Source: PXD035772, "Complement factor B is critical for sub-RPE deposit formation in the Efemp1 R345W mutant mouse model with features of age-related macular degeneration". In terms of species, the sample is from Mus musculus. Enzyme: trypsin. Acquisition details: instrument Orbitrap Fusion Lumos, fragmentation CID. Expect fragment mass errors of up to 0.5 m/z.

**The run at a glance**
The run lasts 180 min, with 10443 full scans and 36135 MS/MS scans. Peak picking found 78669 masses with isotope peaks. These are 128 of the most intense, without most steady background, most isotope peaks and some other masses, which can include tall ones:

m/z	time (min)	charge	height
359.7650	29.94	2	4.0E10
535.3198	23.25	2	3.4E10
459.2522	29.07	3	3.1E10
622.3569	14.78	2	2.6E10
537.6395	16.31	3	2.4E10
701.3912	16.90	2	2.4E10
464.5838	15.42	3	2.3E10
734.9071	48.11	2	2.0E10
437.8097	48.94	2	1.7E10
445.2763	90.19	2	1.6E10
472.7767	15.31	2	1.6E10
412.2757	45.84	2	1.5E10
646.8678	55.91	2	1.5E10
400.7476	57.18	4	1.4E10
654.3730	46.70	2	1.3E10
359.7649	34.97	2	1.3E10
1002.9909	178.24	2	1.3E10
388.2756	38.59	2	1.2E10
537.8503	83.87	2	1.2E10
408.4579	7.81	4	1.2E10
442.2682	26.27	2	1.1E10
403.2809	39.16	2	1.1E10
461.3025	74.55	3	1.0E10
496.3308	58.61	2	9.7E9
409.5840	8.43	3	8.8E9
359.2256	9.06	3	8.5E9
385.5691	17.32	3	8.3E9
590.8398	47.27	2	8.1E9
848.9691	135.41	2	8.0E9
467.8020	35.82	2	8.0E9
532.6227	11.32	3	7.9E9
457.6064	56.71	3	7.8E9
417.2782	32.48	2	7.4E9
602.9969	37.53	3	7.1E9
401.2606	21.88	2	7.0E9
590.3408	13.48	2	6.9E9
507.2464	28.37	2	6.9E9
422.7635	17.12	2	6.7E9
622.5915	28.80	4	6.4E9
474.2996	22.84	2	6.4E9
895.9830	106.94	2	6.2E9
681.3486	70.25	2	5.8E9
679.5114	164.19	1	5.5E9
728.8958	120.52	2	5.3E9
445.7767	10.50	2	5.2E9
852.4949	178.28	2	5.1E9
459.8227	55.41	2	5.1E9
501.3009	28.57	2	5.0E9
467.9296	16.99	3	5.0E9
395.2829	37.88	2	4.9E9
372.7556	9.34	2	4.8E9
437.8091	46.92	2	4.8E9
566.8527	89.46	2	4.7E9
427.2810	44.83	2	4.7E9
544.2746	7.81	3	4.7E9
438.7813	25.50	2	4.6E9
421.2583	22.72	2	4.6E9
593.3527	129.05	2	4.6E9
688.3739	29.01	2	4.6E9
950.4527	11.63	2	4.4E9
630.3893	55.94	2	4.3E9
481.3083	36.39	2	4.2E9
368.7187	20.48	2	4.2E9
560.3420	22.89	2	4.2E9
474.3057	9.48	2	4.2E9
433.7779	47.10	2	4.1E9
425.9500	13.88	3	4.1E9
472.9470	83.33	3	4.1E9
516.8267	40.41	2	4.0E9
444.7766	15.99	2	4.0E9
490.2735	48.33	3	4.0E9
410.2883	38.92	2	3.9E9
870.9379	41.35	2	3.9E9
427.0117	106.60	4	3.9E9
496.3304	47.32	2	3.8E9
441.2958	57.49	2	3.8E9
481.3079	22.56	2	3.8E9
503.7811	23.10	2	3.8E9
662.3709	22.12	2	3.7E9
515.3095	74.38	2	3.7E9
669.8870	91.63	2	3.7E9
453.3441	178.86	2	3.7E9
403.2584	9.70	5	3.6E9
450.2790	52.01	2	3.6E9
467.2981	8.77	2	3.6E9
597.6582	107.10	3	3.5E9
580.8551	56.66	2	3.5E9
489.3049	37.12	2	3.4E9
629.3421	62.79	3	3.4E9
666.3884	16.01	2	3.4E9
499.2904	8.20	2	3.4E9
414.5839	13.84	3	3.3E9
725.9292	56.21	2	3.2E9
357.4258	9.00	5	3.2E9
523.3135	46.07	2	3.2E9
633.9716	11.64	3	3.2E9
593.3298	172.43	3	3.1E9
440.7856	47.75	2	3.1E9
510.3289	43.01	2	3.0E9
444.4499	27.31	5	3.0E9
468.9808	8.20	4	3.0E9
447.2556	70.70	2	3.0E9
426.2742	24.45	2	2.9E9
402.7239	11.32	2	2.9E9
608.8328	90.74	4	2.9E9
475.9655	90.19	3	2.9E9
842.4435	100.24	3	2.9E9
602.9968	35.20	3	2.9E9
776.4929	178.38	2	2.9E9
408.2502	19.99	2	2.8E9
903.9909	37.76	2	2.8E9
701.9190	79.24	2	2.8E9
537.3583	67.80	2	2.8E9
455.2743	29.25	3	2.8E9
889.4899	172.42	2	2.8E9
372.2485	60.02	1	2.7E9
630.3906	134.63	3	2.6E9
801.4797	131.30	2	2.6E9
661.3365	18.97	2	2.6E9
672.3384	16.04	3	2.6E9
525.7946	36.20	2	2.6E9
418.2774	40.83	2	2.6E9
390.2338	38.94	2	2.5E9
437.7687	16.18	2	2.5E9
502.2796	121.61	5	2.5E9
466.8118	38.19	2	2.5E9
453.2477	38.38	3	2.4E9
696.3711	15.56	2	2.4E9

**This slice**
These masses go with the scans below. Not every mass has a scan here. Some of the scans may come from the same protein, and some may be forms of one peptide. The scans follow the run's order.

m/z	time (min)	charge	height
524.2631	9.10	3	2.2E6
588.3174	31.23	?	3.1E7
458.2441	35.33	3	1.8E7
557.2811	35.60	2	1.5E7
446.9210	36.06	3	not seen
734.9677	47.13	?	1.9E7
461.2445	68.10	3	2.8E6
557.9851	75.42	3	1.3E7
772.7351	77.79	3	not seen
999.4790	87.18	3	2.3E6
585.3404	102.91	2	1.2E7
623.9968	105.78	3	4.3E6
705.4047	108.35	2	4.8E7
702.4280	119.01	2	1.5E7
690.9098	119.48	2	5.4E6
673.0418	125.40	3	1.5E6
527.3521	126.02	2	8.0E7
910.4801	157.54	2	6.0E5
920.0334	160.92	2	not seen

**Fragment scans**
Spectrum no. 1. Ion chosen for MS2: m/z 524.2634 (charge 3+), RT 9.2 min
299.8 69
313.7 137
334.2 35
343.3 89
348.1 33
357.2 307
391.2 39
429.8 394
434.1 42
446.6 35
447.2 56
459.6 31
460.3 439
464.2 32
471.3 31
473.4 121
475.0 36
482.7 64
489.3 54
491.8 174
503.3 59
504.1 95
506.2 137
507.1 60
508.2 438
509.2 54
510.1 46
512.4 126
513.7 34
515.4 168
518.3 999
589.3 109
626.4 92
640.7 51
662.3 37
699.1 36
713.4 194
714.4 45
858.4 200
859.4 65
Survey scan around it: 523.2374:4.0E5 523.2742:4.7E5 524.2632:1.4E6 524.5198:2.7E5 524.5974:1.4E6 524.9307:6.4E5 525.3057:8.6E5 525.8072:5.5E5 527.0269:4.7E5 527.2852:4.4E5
Fragment matches:
* 447.2 = y4
* 589.3 = y6
* 858.4 = y9
* 429.8 = y9++
* 473.4 = y10++
* 489.3 = b3
* 626.4 = b4
* 313.7 = b4++
* 713.4 = b5
* 357.2 = b5++
* 491.8 = b8++
* 464.2 = y10-H2O++
* 471.3 = b3-H2O
* 714.4 = b5 M+1
* 859.4 = y9 M+1
Plausible peptides: {"(+229.16)-TGTHSPGDAAGSQR": "99%"}
From: Cytochrome c oxidase subunit 4 isoform 2, mitochondrial (Cox4i2, Q91W29)

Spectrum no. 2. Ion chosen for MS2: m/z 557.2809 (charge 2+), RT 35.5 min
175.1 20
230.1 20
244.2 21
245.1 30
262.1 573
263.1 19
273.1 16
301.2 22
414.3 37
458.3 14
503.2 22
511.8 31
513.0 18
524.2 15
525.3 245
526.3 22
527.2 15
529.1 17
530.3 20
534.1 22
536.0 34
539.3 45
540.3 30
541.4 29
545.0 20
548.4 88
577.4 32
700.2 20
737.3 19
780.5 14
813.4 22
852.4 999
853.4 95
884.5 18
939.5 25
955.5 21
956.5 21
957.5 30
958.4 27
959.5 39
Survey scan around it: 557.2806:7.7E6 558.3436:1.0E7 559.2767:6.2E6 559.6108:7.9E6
Fragment matches:
* 175.1 = y1
* 262.1 = y2
* 813.4 = y6
* 301.2 = b1
* 414.3 = b2
* 577.4 = b3
* 852.4 = b5
* 939.5 = b6
* 244.2 = y2-H2O
* 245.1 = y2-NH3
* 548.4 = precursor-H2O++
* 853.4 = b5 M+1
Plausible peptides: {"(+229.16)-ALYC(+57.02)DSR": "99%"}
From: Prolargin (Prelp, Q9JK53)

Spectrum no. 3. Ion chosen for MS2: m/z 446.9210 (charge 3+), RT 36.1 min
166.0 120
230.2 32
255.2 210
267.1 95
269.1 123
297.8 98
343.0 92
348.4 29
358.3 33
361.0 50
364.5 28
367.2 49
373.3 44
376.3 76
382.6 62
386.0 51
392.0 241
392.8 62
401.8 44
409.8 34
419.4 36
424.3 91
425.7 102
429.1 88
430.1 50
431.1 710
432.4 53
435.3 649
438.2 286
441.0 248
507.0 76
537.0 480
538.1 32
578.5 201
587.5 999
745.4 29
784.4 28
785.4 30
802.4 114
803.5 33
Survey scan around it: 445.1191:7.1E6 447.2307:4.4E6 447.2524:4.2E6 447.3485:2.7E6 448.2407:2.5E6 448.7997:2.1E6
Fragment matches:
* 166.0 = y1
* 267.1 = y2
* 745.4 = y6
* 373.3 = y6++
* 802.4 = y7
* 401.8 = y7++
* 367.2 = b1
* 438.2 = b2
* 269.1 = b3++
* 297.8 = b4++
* 424.3 = b6++
* 537.0 = b8++
* 587.5 = b9++
* 392.0 = b9+++
* 784.4 = y7-H2O
* 785.4 = y7-NH3
* 578.5 = b9-H2O++
* 441.0 = precursor-H2O+++
* 803.5 = y7 M+1
Plausible peptides: {"(+229.16)-HAVGPRPQTF": "99%"}
From: Protein kinase C epsilon type (Prkce, P16054)

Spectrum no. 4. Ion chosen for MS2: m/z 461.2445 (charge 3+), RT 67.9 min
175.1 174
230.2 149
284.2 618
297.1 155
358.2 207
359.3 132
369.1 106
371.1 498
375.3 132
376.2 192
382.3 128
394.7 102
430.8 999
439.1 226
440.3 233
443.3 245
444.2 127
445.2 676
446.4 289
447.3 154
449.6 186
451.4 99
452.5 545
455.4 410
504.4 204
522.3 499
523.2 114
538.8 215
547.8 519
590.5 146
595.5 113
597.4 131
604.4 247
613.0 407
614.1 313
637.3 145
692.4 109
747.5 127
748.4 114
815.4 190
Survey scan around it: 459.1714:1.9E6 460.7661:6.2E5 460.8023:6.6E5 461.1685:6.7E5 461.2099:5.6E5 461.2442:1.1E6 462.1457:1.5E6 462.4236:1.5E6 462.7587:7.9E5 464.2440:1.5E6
Fragment matches:
* 175.1 = y1
* 375.3 = y3
* 522.3 = y4
* 637.3 = y5
* 430.8 = b5++
* 504.4 = b6++
* 547.8 = b7++
* 604.4 = b8++
* 597.4 = b3-NH3
* 538.8 = b7-H2O++
* 595.5 = b8-H2O++
* 358.2 = a1 or y3-NH3
* 455.4 = precursor-H2O+++
* 523.2 = y4 M+1
Plausible peptides: {"(+229.16)-RNNMDFSIR": "99%"}
From: Tyrosine-protein phosphatase non-receptor type substrate 1 (Sirpa, P97797)

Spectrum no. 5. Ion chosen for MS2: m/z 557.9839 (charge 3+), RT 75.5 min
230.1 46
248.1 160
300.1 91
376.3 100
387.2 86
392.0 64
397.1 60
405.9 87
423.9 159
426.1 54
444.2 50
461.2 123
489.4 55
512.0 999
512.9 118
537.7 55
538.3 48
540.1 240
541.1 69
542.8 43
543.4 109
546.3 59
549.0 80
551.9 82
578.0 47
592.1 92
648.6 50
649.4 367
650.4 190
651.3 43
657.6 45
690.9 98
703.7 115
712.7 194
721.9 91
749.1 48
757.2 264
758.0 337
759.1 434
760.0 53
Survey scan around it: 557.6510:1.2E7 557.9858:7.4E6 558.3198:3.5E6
Fragment matches:
* 376.3 = y1
* 489.4 = y2
* 546.3 = y3
* 405.9 = y5++
Plausible peptides: {"(+229.16)-FQDEITYGLK(+229.16)": "90%"}
From: Protein bassoon (Bsn, O88737)

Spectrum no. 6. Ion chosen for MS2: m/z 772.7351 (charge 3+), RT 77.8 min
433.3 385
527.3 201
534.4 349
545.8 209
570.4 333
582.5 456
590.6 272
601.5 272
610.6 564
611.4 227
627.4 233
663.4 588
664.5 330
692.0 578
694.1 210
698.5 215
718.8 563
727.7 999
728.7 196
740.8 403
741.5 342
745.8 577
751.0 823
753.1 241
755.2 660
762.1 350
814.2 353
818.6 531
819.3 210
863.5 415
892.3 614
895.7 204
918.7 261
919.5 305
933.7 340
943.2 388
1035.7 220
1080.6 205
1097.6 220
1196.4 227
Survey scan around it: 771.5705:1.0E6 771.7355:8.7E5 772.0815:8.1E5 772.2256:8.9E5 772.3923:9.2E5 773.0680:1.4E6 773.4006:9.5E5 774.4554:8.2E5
Fragment matches:
* 433.3 = y2
* 534.4 = y3
* 663.4 = y4
* 863.5 = y6
* 1097.6 = y8
* 895.7 = y14++
* 527.3 = b3
* 545.8 = b8++
* 610.6 = b9++
* 692.0 = b10++
* 727.7 = b11++
* 892.3 = b14++
* 1080.6 = y8-NH3
* 601.5 = b9-H2O++
Plausible peptides: {"(+229.16)-APEPNNHTEYASIETGK(+229.16)": "99%"}
From: Tyrosine-protein phosphatase non-receptor type substrate 1 (Sirpa, P97797)

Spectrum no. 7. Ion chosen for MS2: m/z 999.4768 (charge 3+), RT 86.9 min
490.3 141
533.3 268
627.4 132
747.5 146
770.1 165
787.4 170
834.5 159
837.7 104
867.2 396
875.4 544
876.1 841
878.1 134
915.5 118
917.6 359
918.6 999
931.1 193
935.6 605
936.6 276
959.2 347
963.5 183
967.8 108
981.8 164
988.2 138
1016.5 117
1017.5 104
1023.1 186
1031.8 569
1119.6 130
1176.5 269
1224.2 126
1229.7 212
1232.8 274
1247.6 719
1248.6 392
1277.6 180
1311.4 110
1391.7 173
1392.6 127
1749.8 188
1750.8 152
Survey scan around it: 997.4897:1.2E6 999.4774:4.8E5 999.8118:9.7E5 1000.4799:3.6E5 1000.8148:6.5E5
Fragment matches:
* 490.3 = y2
* 627.4 = y3
* 787.4 = y4
* 915.5 = y5
* 1016.5 = y6
* 1176.5 = y7
* 1277.6 = y8
* 1391.7 = y9
* 770.1 = y10++
* 1749.8 = y12
* 875.4 = y12++
* 1031.8 = y15++
* 1232.8 = y19++
* 533.3 = b3
* 747.5 = b5
* 834.5 = b6
* 935.6 = b7
* 1119.6 = b9
* 1247.6 = b10
* 1311.4 = b21++
* 917.6 = b7-H2O
* 1229.7 = b10-H2O
* 936.6 = b7 M+1
* 1248.6 = b10 M+1
* 1392.6 = y9 M+1
* 1750.8 = y12 M+1
Plausible peptides: {"(+229.16)-TSDLTSTPSQPNFNTC(+57.02)TQC(+57.02)HNK(+229.16)": "99%"}
From: Protein bassoon (Bsn, O88737)

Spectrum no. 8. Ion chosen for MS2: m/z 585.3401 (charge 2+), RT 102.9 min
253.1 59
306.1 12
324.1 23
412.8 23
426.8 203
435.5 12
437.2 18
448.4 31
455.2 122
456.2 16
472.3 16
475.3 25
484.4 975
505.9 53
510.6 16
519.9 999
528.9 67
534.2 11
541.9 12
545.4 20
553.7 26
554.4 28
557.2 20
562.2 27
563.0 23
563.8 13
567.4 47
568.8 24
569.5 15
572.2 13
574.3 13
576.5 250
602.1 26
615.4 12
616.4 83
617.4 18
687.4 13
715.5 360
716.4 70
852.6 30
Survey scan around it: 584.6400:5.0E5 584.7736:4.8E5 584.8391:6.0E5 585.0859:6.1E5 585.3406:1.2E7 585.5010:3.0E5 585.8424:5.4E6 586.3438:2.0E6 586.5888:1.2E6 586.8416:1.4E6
Fragment matches:
* 455.2 = y4
* 554.4 = y5
* 545.4 = b3
* 616.4 = b4
* 715.5 = b5
* 852.6 = b6
* 426.8 = b6++
* 484.4 = b7++
* 519.9 = b8++
* 576.5 = precursor-H2O++
* 456.2 = y4 M+1
* 617.4 = b4 M+1
* 716.4 = b5 M+1
Plausible peptides: {"(+229.16)-TLTAVHDAI": "99%"}
From: Small ribosomal subunit protein eS7 (Rps7, P62082)

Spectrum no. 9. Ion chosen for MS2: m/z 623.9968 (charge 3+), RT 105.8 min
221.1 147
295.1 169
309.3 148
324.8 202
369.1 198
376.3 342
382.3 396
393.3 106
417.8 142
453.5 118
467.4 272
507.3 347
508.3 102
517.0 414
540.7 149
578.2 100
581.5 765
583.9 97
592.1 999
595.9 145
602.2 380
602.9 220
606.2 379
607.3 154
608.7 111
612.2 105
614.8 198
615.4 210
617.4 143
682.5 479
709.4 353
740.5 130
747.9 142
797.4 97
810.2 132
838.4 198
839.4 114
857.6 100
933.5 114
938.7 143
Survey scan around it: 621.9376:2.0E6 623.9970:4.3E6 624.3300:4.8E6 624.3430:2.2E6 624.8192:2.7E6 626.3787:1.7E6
Fragment matches:
* 376.3 = y1
* 507.3 = y2
* 709.4 = y4
* 838.4 = y5
* 612.2 = y9++
* 324.8 = b3++
* 382.3 = b4++
* 417.8 = b5++
* 933.5 = b6
* 467.4 = b6++
* 517.0 = b7++
* 581.5 = b8++
* 682.5 = b10++
* 747.9 = b11++
* 602.9 = y9-H2O++
* 508.3 = y2 M+1
* 839.4 = y5 M+1
Plausible peptides: {"(+229.16)-RFDDAVVQ(+0.98)SDMK(+229.16)": "99%"}
From: Heat shock cognate 71 kDa protein (Hspa8, P63017)

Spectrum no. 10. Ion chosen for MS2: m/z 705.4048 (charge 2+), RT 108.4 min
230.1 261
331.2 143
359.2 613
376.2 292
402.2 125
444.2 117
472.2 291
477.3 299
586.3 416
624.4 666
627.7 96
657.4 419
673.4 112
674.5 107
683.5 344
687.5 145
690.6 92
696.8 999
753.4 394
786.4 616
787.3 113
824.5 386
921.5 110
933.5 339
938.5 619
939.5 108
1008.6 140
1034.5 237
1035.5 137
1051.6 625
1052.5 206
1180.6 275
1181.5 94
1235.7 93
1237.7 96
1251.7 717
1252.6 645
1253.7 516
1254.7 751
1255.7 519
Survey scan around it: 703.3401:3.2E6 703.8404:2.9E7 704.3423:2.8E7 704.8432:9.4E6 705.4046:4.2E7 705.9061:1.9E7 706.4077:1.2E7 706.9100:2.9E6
Fragment matches:
* 376.2 = y1
* 477.3 = y2
* 624.4 = y3
* 753.4 = y4
* 824.5 = y5
* 938.5 = y6
* 1051.6 = y7
* 359.2 = b1
* 472.2 = b2
* 586.3 = b3
* 657.4 = b4
* 786.4 = b5
* 933.5 = b6
* 1034.5 = b7
* 921.5 = y6-NH3
* 331.2 = a1
* 444.2 = a2
* 696.8 = precursor-H2O++
* 787.3 = b5 M+1
* 939.5 = y6 M+1
* 1035.5 = b7 M+1
* 1052.5 = y7 M+1
Plausible peptides: {"(+229.16)-ELNAEFTK(+229.16)": "99%"}
From: Chitinase-3-like protein 1 (Chi3l1, Q61362)

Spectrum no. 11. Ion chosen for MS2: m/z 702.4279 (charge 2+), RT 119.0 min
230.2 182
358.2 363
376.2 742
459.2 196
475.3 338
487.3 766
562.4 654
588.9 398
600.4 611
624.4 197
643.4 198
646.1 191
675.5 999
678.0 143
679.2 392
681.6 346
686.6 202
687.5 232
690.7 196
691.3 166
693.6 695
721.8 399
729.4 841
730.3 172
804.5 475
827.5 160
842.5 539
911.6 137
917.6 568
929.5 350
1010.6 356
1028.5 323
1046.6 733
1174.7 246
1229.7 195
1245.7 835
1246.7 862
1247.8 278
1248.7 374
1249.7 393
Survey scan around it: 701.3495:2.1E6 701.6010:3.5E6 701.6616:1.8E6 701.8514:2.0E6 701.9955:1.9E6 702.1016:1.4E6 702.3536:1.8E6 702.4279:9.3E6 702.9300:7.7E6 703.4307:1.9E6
Fragment matches:
* 376.2 = y1
* 475.3 = y2
* 804.5 = y5
* 917.6 = y6
* 1046.6 = y7
* 358.2 = b1
* 487.3 = b2
* 600.4 = b3
* 687.5 = b4
* 929.5 = b6
* 1028.5 = b7
* 911.6 = b6-H2O
* 1010.6 = b7-H2O
* 459.2 = a2 or y6++
* 693.6 = precursor-H2O++
Plausible peptides: {"(+229.16)-QELSELVK(+229.16)": "99%"}
From: Potassium channel subfamily T member 1 (Kcnt1, Q6ZPR4)

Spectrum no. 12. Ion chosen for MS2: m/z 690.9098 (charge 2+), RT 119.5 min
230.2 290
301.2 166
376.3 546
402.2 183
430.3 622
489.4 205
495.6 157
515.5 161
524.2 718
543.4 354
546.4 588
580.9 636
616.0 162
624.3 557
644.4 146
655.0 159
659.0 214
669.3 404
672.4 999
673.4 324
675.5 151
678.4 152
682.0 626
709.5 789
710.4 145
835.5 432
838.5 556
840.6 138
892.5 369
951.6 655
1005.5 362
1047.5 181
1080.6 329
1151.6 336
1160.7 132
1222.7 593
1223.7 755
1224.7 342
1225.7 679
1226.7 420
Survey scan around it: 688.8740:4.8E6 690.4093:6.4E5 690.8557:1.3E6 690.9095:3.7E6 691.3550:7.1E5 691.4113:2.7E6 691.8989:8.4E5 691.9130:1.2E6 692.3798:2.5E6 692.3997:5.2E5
Fragment matches:
* 376.3 = y1
* 489.4 = y2
* 546.4 = y3
* 709.5 = y4
* 838.5 = y5
* 951.6 = y6
* 1080.6 = y7
* 301.2 = b1
* 430.3 = b2
* 543.4 = b3
* 672.4 = b4
* 835.5 = b5
* 892.5 = b6
* 1005.5 = b7
* 402.2 = a2
* 644.4 = a4
* 682.0 = precursor-H2O++
* 673.4 = b4 M+1
* 710.4 = y4 M+1
Plausible peptides: {"(+229.16)-AELEYGLK(+229.16)": "99%"}
From: Hexokinase HKDC1 (Hkdc1, Q91W97)

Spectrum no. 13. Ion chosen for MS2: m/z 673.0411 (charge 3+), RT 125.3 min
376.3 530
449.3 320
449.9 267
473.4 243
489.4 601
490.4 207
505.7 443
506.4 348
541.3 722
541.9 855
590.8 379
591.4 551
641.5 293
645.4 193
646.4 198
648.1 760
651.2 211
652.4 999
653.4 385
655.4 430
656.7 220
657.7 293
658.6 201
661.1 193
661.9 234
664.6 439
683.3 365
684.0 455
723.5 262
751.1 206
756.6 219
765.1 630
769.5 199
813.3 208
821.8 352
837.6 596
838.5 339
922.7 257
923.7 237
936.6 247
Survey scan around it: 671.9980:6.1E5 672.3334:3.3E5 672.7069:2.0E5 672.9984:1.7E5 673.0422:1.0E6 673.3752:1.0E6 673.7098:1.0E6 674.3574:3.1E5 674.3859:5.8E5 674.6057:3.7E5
Fragment matches:
* 376.3 = y1
* 489.4 = y2
* 652.4 = y3
* 723.5 = y4
* 837.6 = y5
* 936.6 = y6
* 769.5 = b4
* 449.3 = b5++
* 505.7 = b6++
* 541.3 = b7++
* 590.8 = b8++
* 648.1 = b9++
* 683.3 = b10++
* 765.1 = b11++
* 821.8 = b12++
* 490.4 = y2 M+1
* 653.4 = y3 M+1
* 838.5 = y5 M+1
Plausible peptides: {"(+229.16)-EEQH(+15.99)QLAVNAYLK(+229.16)": "60%"}
From: Eukaryotic translation initiation factor 3 subunit A (Eif3a, P23116), if the peptide is right

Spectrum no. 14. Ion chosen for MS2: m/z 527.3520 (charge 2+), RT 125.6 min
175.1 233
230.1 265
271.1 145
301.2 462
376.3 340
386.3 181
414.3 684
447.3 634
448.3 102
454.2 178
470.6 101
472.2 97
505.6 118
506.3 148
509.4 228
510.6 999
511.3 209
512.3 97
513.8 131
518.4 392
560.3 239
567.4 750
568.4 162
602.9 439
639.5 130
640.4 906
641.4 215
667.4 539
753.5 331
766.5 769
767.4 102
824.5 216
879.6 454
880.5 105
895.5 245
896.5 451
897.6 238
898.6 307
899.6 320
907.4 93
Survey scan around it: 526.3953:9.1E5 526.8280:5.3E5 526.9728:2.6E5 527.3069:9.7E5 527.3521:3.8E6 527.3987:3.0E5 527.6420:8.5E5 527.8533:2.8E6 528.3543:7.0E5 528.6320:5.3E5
Fragment matches:
* 175.1 = y1
* 640.4 = y6
* 753.5 = y7
* 301.2 = b1
* 414.3 = b2
* 511.3 = b3
* 568.4 = b4
* 667.4 = b5
* 766.5 = b6
* 879.6 = b7
* 271.1 = y2-NH3
* 386.3 = a2
* 639.5 = a5
* 518.4 = precursor-H2O++
* 641.4 = y6 M+1
* 767.4 = b6 M+1
* 880.5 = b7 M+1
Plausible peptides: {"(+229.16)-ALPGVVLR": "99%"}
From: Retinol-binding protein 3 (Rbp3, P49194)

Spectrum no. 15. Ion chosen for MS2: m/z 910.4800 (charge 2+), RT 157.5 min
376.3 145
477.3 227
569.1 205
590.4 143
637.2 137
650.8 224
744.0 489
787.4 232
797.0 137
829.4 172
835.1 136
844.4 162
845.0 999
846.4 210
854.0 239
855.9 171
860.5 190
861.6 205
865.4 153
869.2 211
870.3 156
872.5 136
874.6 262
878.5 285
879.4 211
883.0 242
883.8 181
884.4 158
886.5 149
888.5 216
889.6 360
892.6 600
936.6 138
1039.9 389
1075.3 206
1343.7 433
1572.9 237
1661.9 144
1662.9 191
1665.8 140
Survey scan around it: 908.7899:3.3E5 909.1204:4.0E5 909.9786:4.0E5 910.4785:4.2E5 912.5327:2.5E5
Fragment matches:
* 376.3 = y1
* 590.4 = y3
* 936.6 = y6
* 1343.7 = y9
* 884.4 = b5
* 477.3 = y2 or b2
Plausible peptides: {"(+229.16)-SC(+57.02)PYFC(+57.02)SVLTK(+229.16)": "40%"}
From: Ribonuclease inhibitor (Rnh1, Q91VI7), if the peptide is right

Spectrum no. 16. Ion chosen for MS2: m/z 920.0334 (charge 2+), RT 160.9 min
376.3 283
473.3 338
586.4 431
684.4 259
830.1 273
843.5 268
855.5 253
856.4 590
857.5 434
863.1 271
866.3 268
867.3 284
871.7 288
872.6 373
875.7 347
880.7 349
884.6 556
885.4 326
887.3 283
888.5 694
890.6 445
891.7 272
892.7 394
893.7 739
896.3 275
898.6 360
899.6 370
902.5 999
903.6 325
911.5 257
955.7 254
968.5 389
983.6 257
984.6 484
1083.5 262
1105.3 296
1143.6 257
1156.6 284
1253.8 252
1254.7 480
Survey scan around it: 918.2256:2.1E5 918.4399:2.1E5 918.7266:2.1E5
Fragment matches:
* 376.3 = y1
* 473.3 = y2
* 586.4 = y3
* 855.5 = y6
* 983.6 = y8
* 684.4 = b4
* 856.4 = b6
* 984.6 = b8
* 1253.8 = b11
Plausible peptides: {"(+229.16)-EVLLGDAGPGDLPK(+229.16)": "90%"}
From: Acetyl-coenzyme A transporter 1 (Slc33a1, Q99J27)

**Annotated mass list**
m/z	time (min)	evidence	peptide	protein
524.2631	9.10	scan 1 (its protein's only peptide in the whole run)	(+229.16)-TGTHSPGDAAGSQR	Cox4i2 (rests on one peptide)
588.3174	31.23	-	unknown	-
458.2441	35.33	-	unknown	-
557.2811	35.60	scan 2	(+229.16)-ALYC(+57.02)DSR	Prelp
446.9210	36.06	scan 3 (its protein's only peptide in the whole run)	(+229.16)-HAVGPRPQTF	Prkce (rests on one peptide)
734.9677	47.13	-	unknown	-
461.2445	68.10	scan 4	(+229.16)-RNNMDFSIR	Sirpa
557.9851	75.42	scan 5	(+229.16)-FQDEITYGLK(+229.16)	Bsn
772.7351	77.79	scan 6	(+229.16)-APEPNNHTEYASIETGK(+229.16)	Sirpa
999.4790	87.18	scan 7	(+229.16)-TSDLTSTPSQPNFNTC(+57.02)TQC(+57.02)HNK(+229.16)	Bsn
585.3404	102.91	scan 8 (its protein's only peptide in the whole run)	(+229.16)-TLTAVHDAI	Rps7 (rests on one peptide)
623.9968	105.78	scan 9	(+229.16)-RFDDAVVQ(+0.98)SDMK(+229.16)	Hspa8
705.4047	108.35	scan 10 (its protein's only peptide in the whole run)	(+229.16)-ELNAEFTK(+229.16)	Chi3l1 (rests on one peptide)
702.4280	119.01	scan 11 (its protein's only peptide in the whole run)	(+229.16)-QELSELVK(+229.16)	Kcnt1 (rests on one peptide)
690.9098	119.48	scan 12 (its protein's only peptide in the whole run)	(+229.16)-AELEYGLK(+229.16)	Hkdc1 (rests on one peptide)
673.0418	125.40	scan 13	(+229.16)-EEQH(+15.99)QLAVNAYLK(+229.16) (uncertain)	Eif3a, if the peptide is right
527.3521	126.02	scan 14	(+229.16)-ALPGVVLR	Rbp3
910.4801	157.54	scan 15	(+229.16)-SC(+57.02)PYFC(+57.02)SVLTK(+229.16) (only a guess)	Rnh1, if the peptide is right
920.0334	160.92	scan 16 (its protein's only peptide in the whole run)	(+229.16)-EVLLGDAGPGDLPK(+229.16)	Slc33a1 (rests on one peptide)

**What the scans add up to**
- Scans 4 and 6: 2 peptides of Tyrosine-protein phosphatase non-receptor type substrate 1 (Sirpa, P97797). These scans cover residues 99-107 and 455-471 of its 513 residues.
- Scans 5 and 7: 2 peptides of Protein bassoon (Bsn, O88737). These scans cover residues 172-193 and 3413-3422 of its 3942 residues.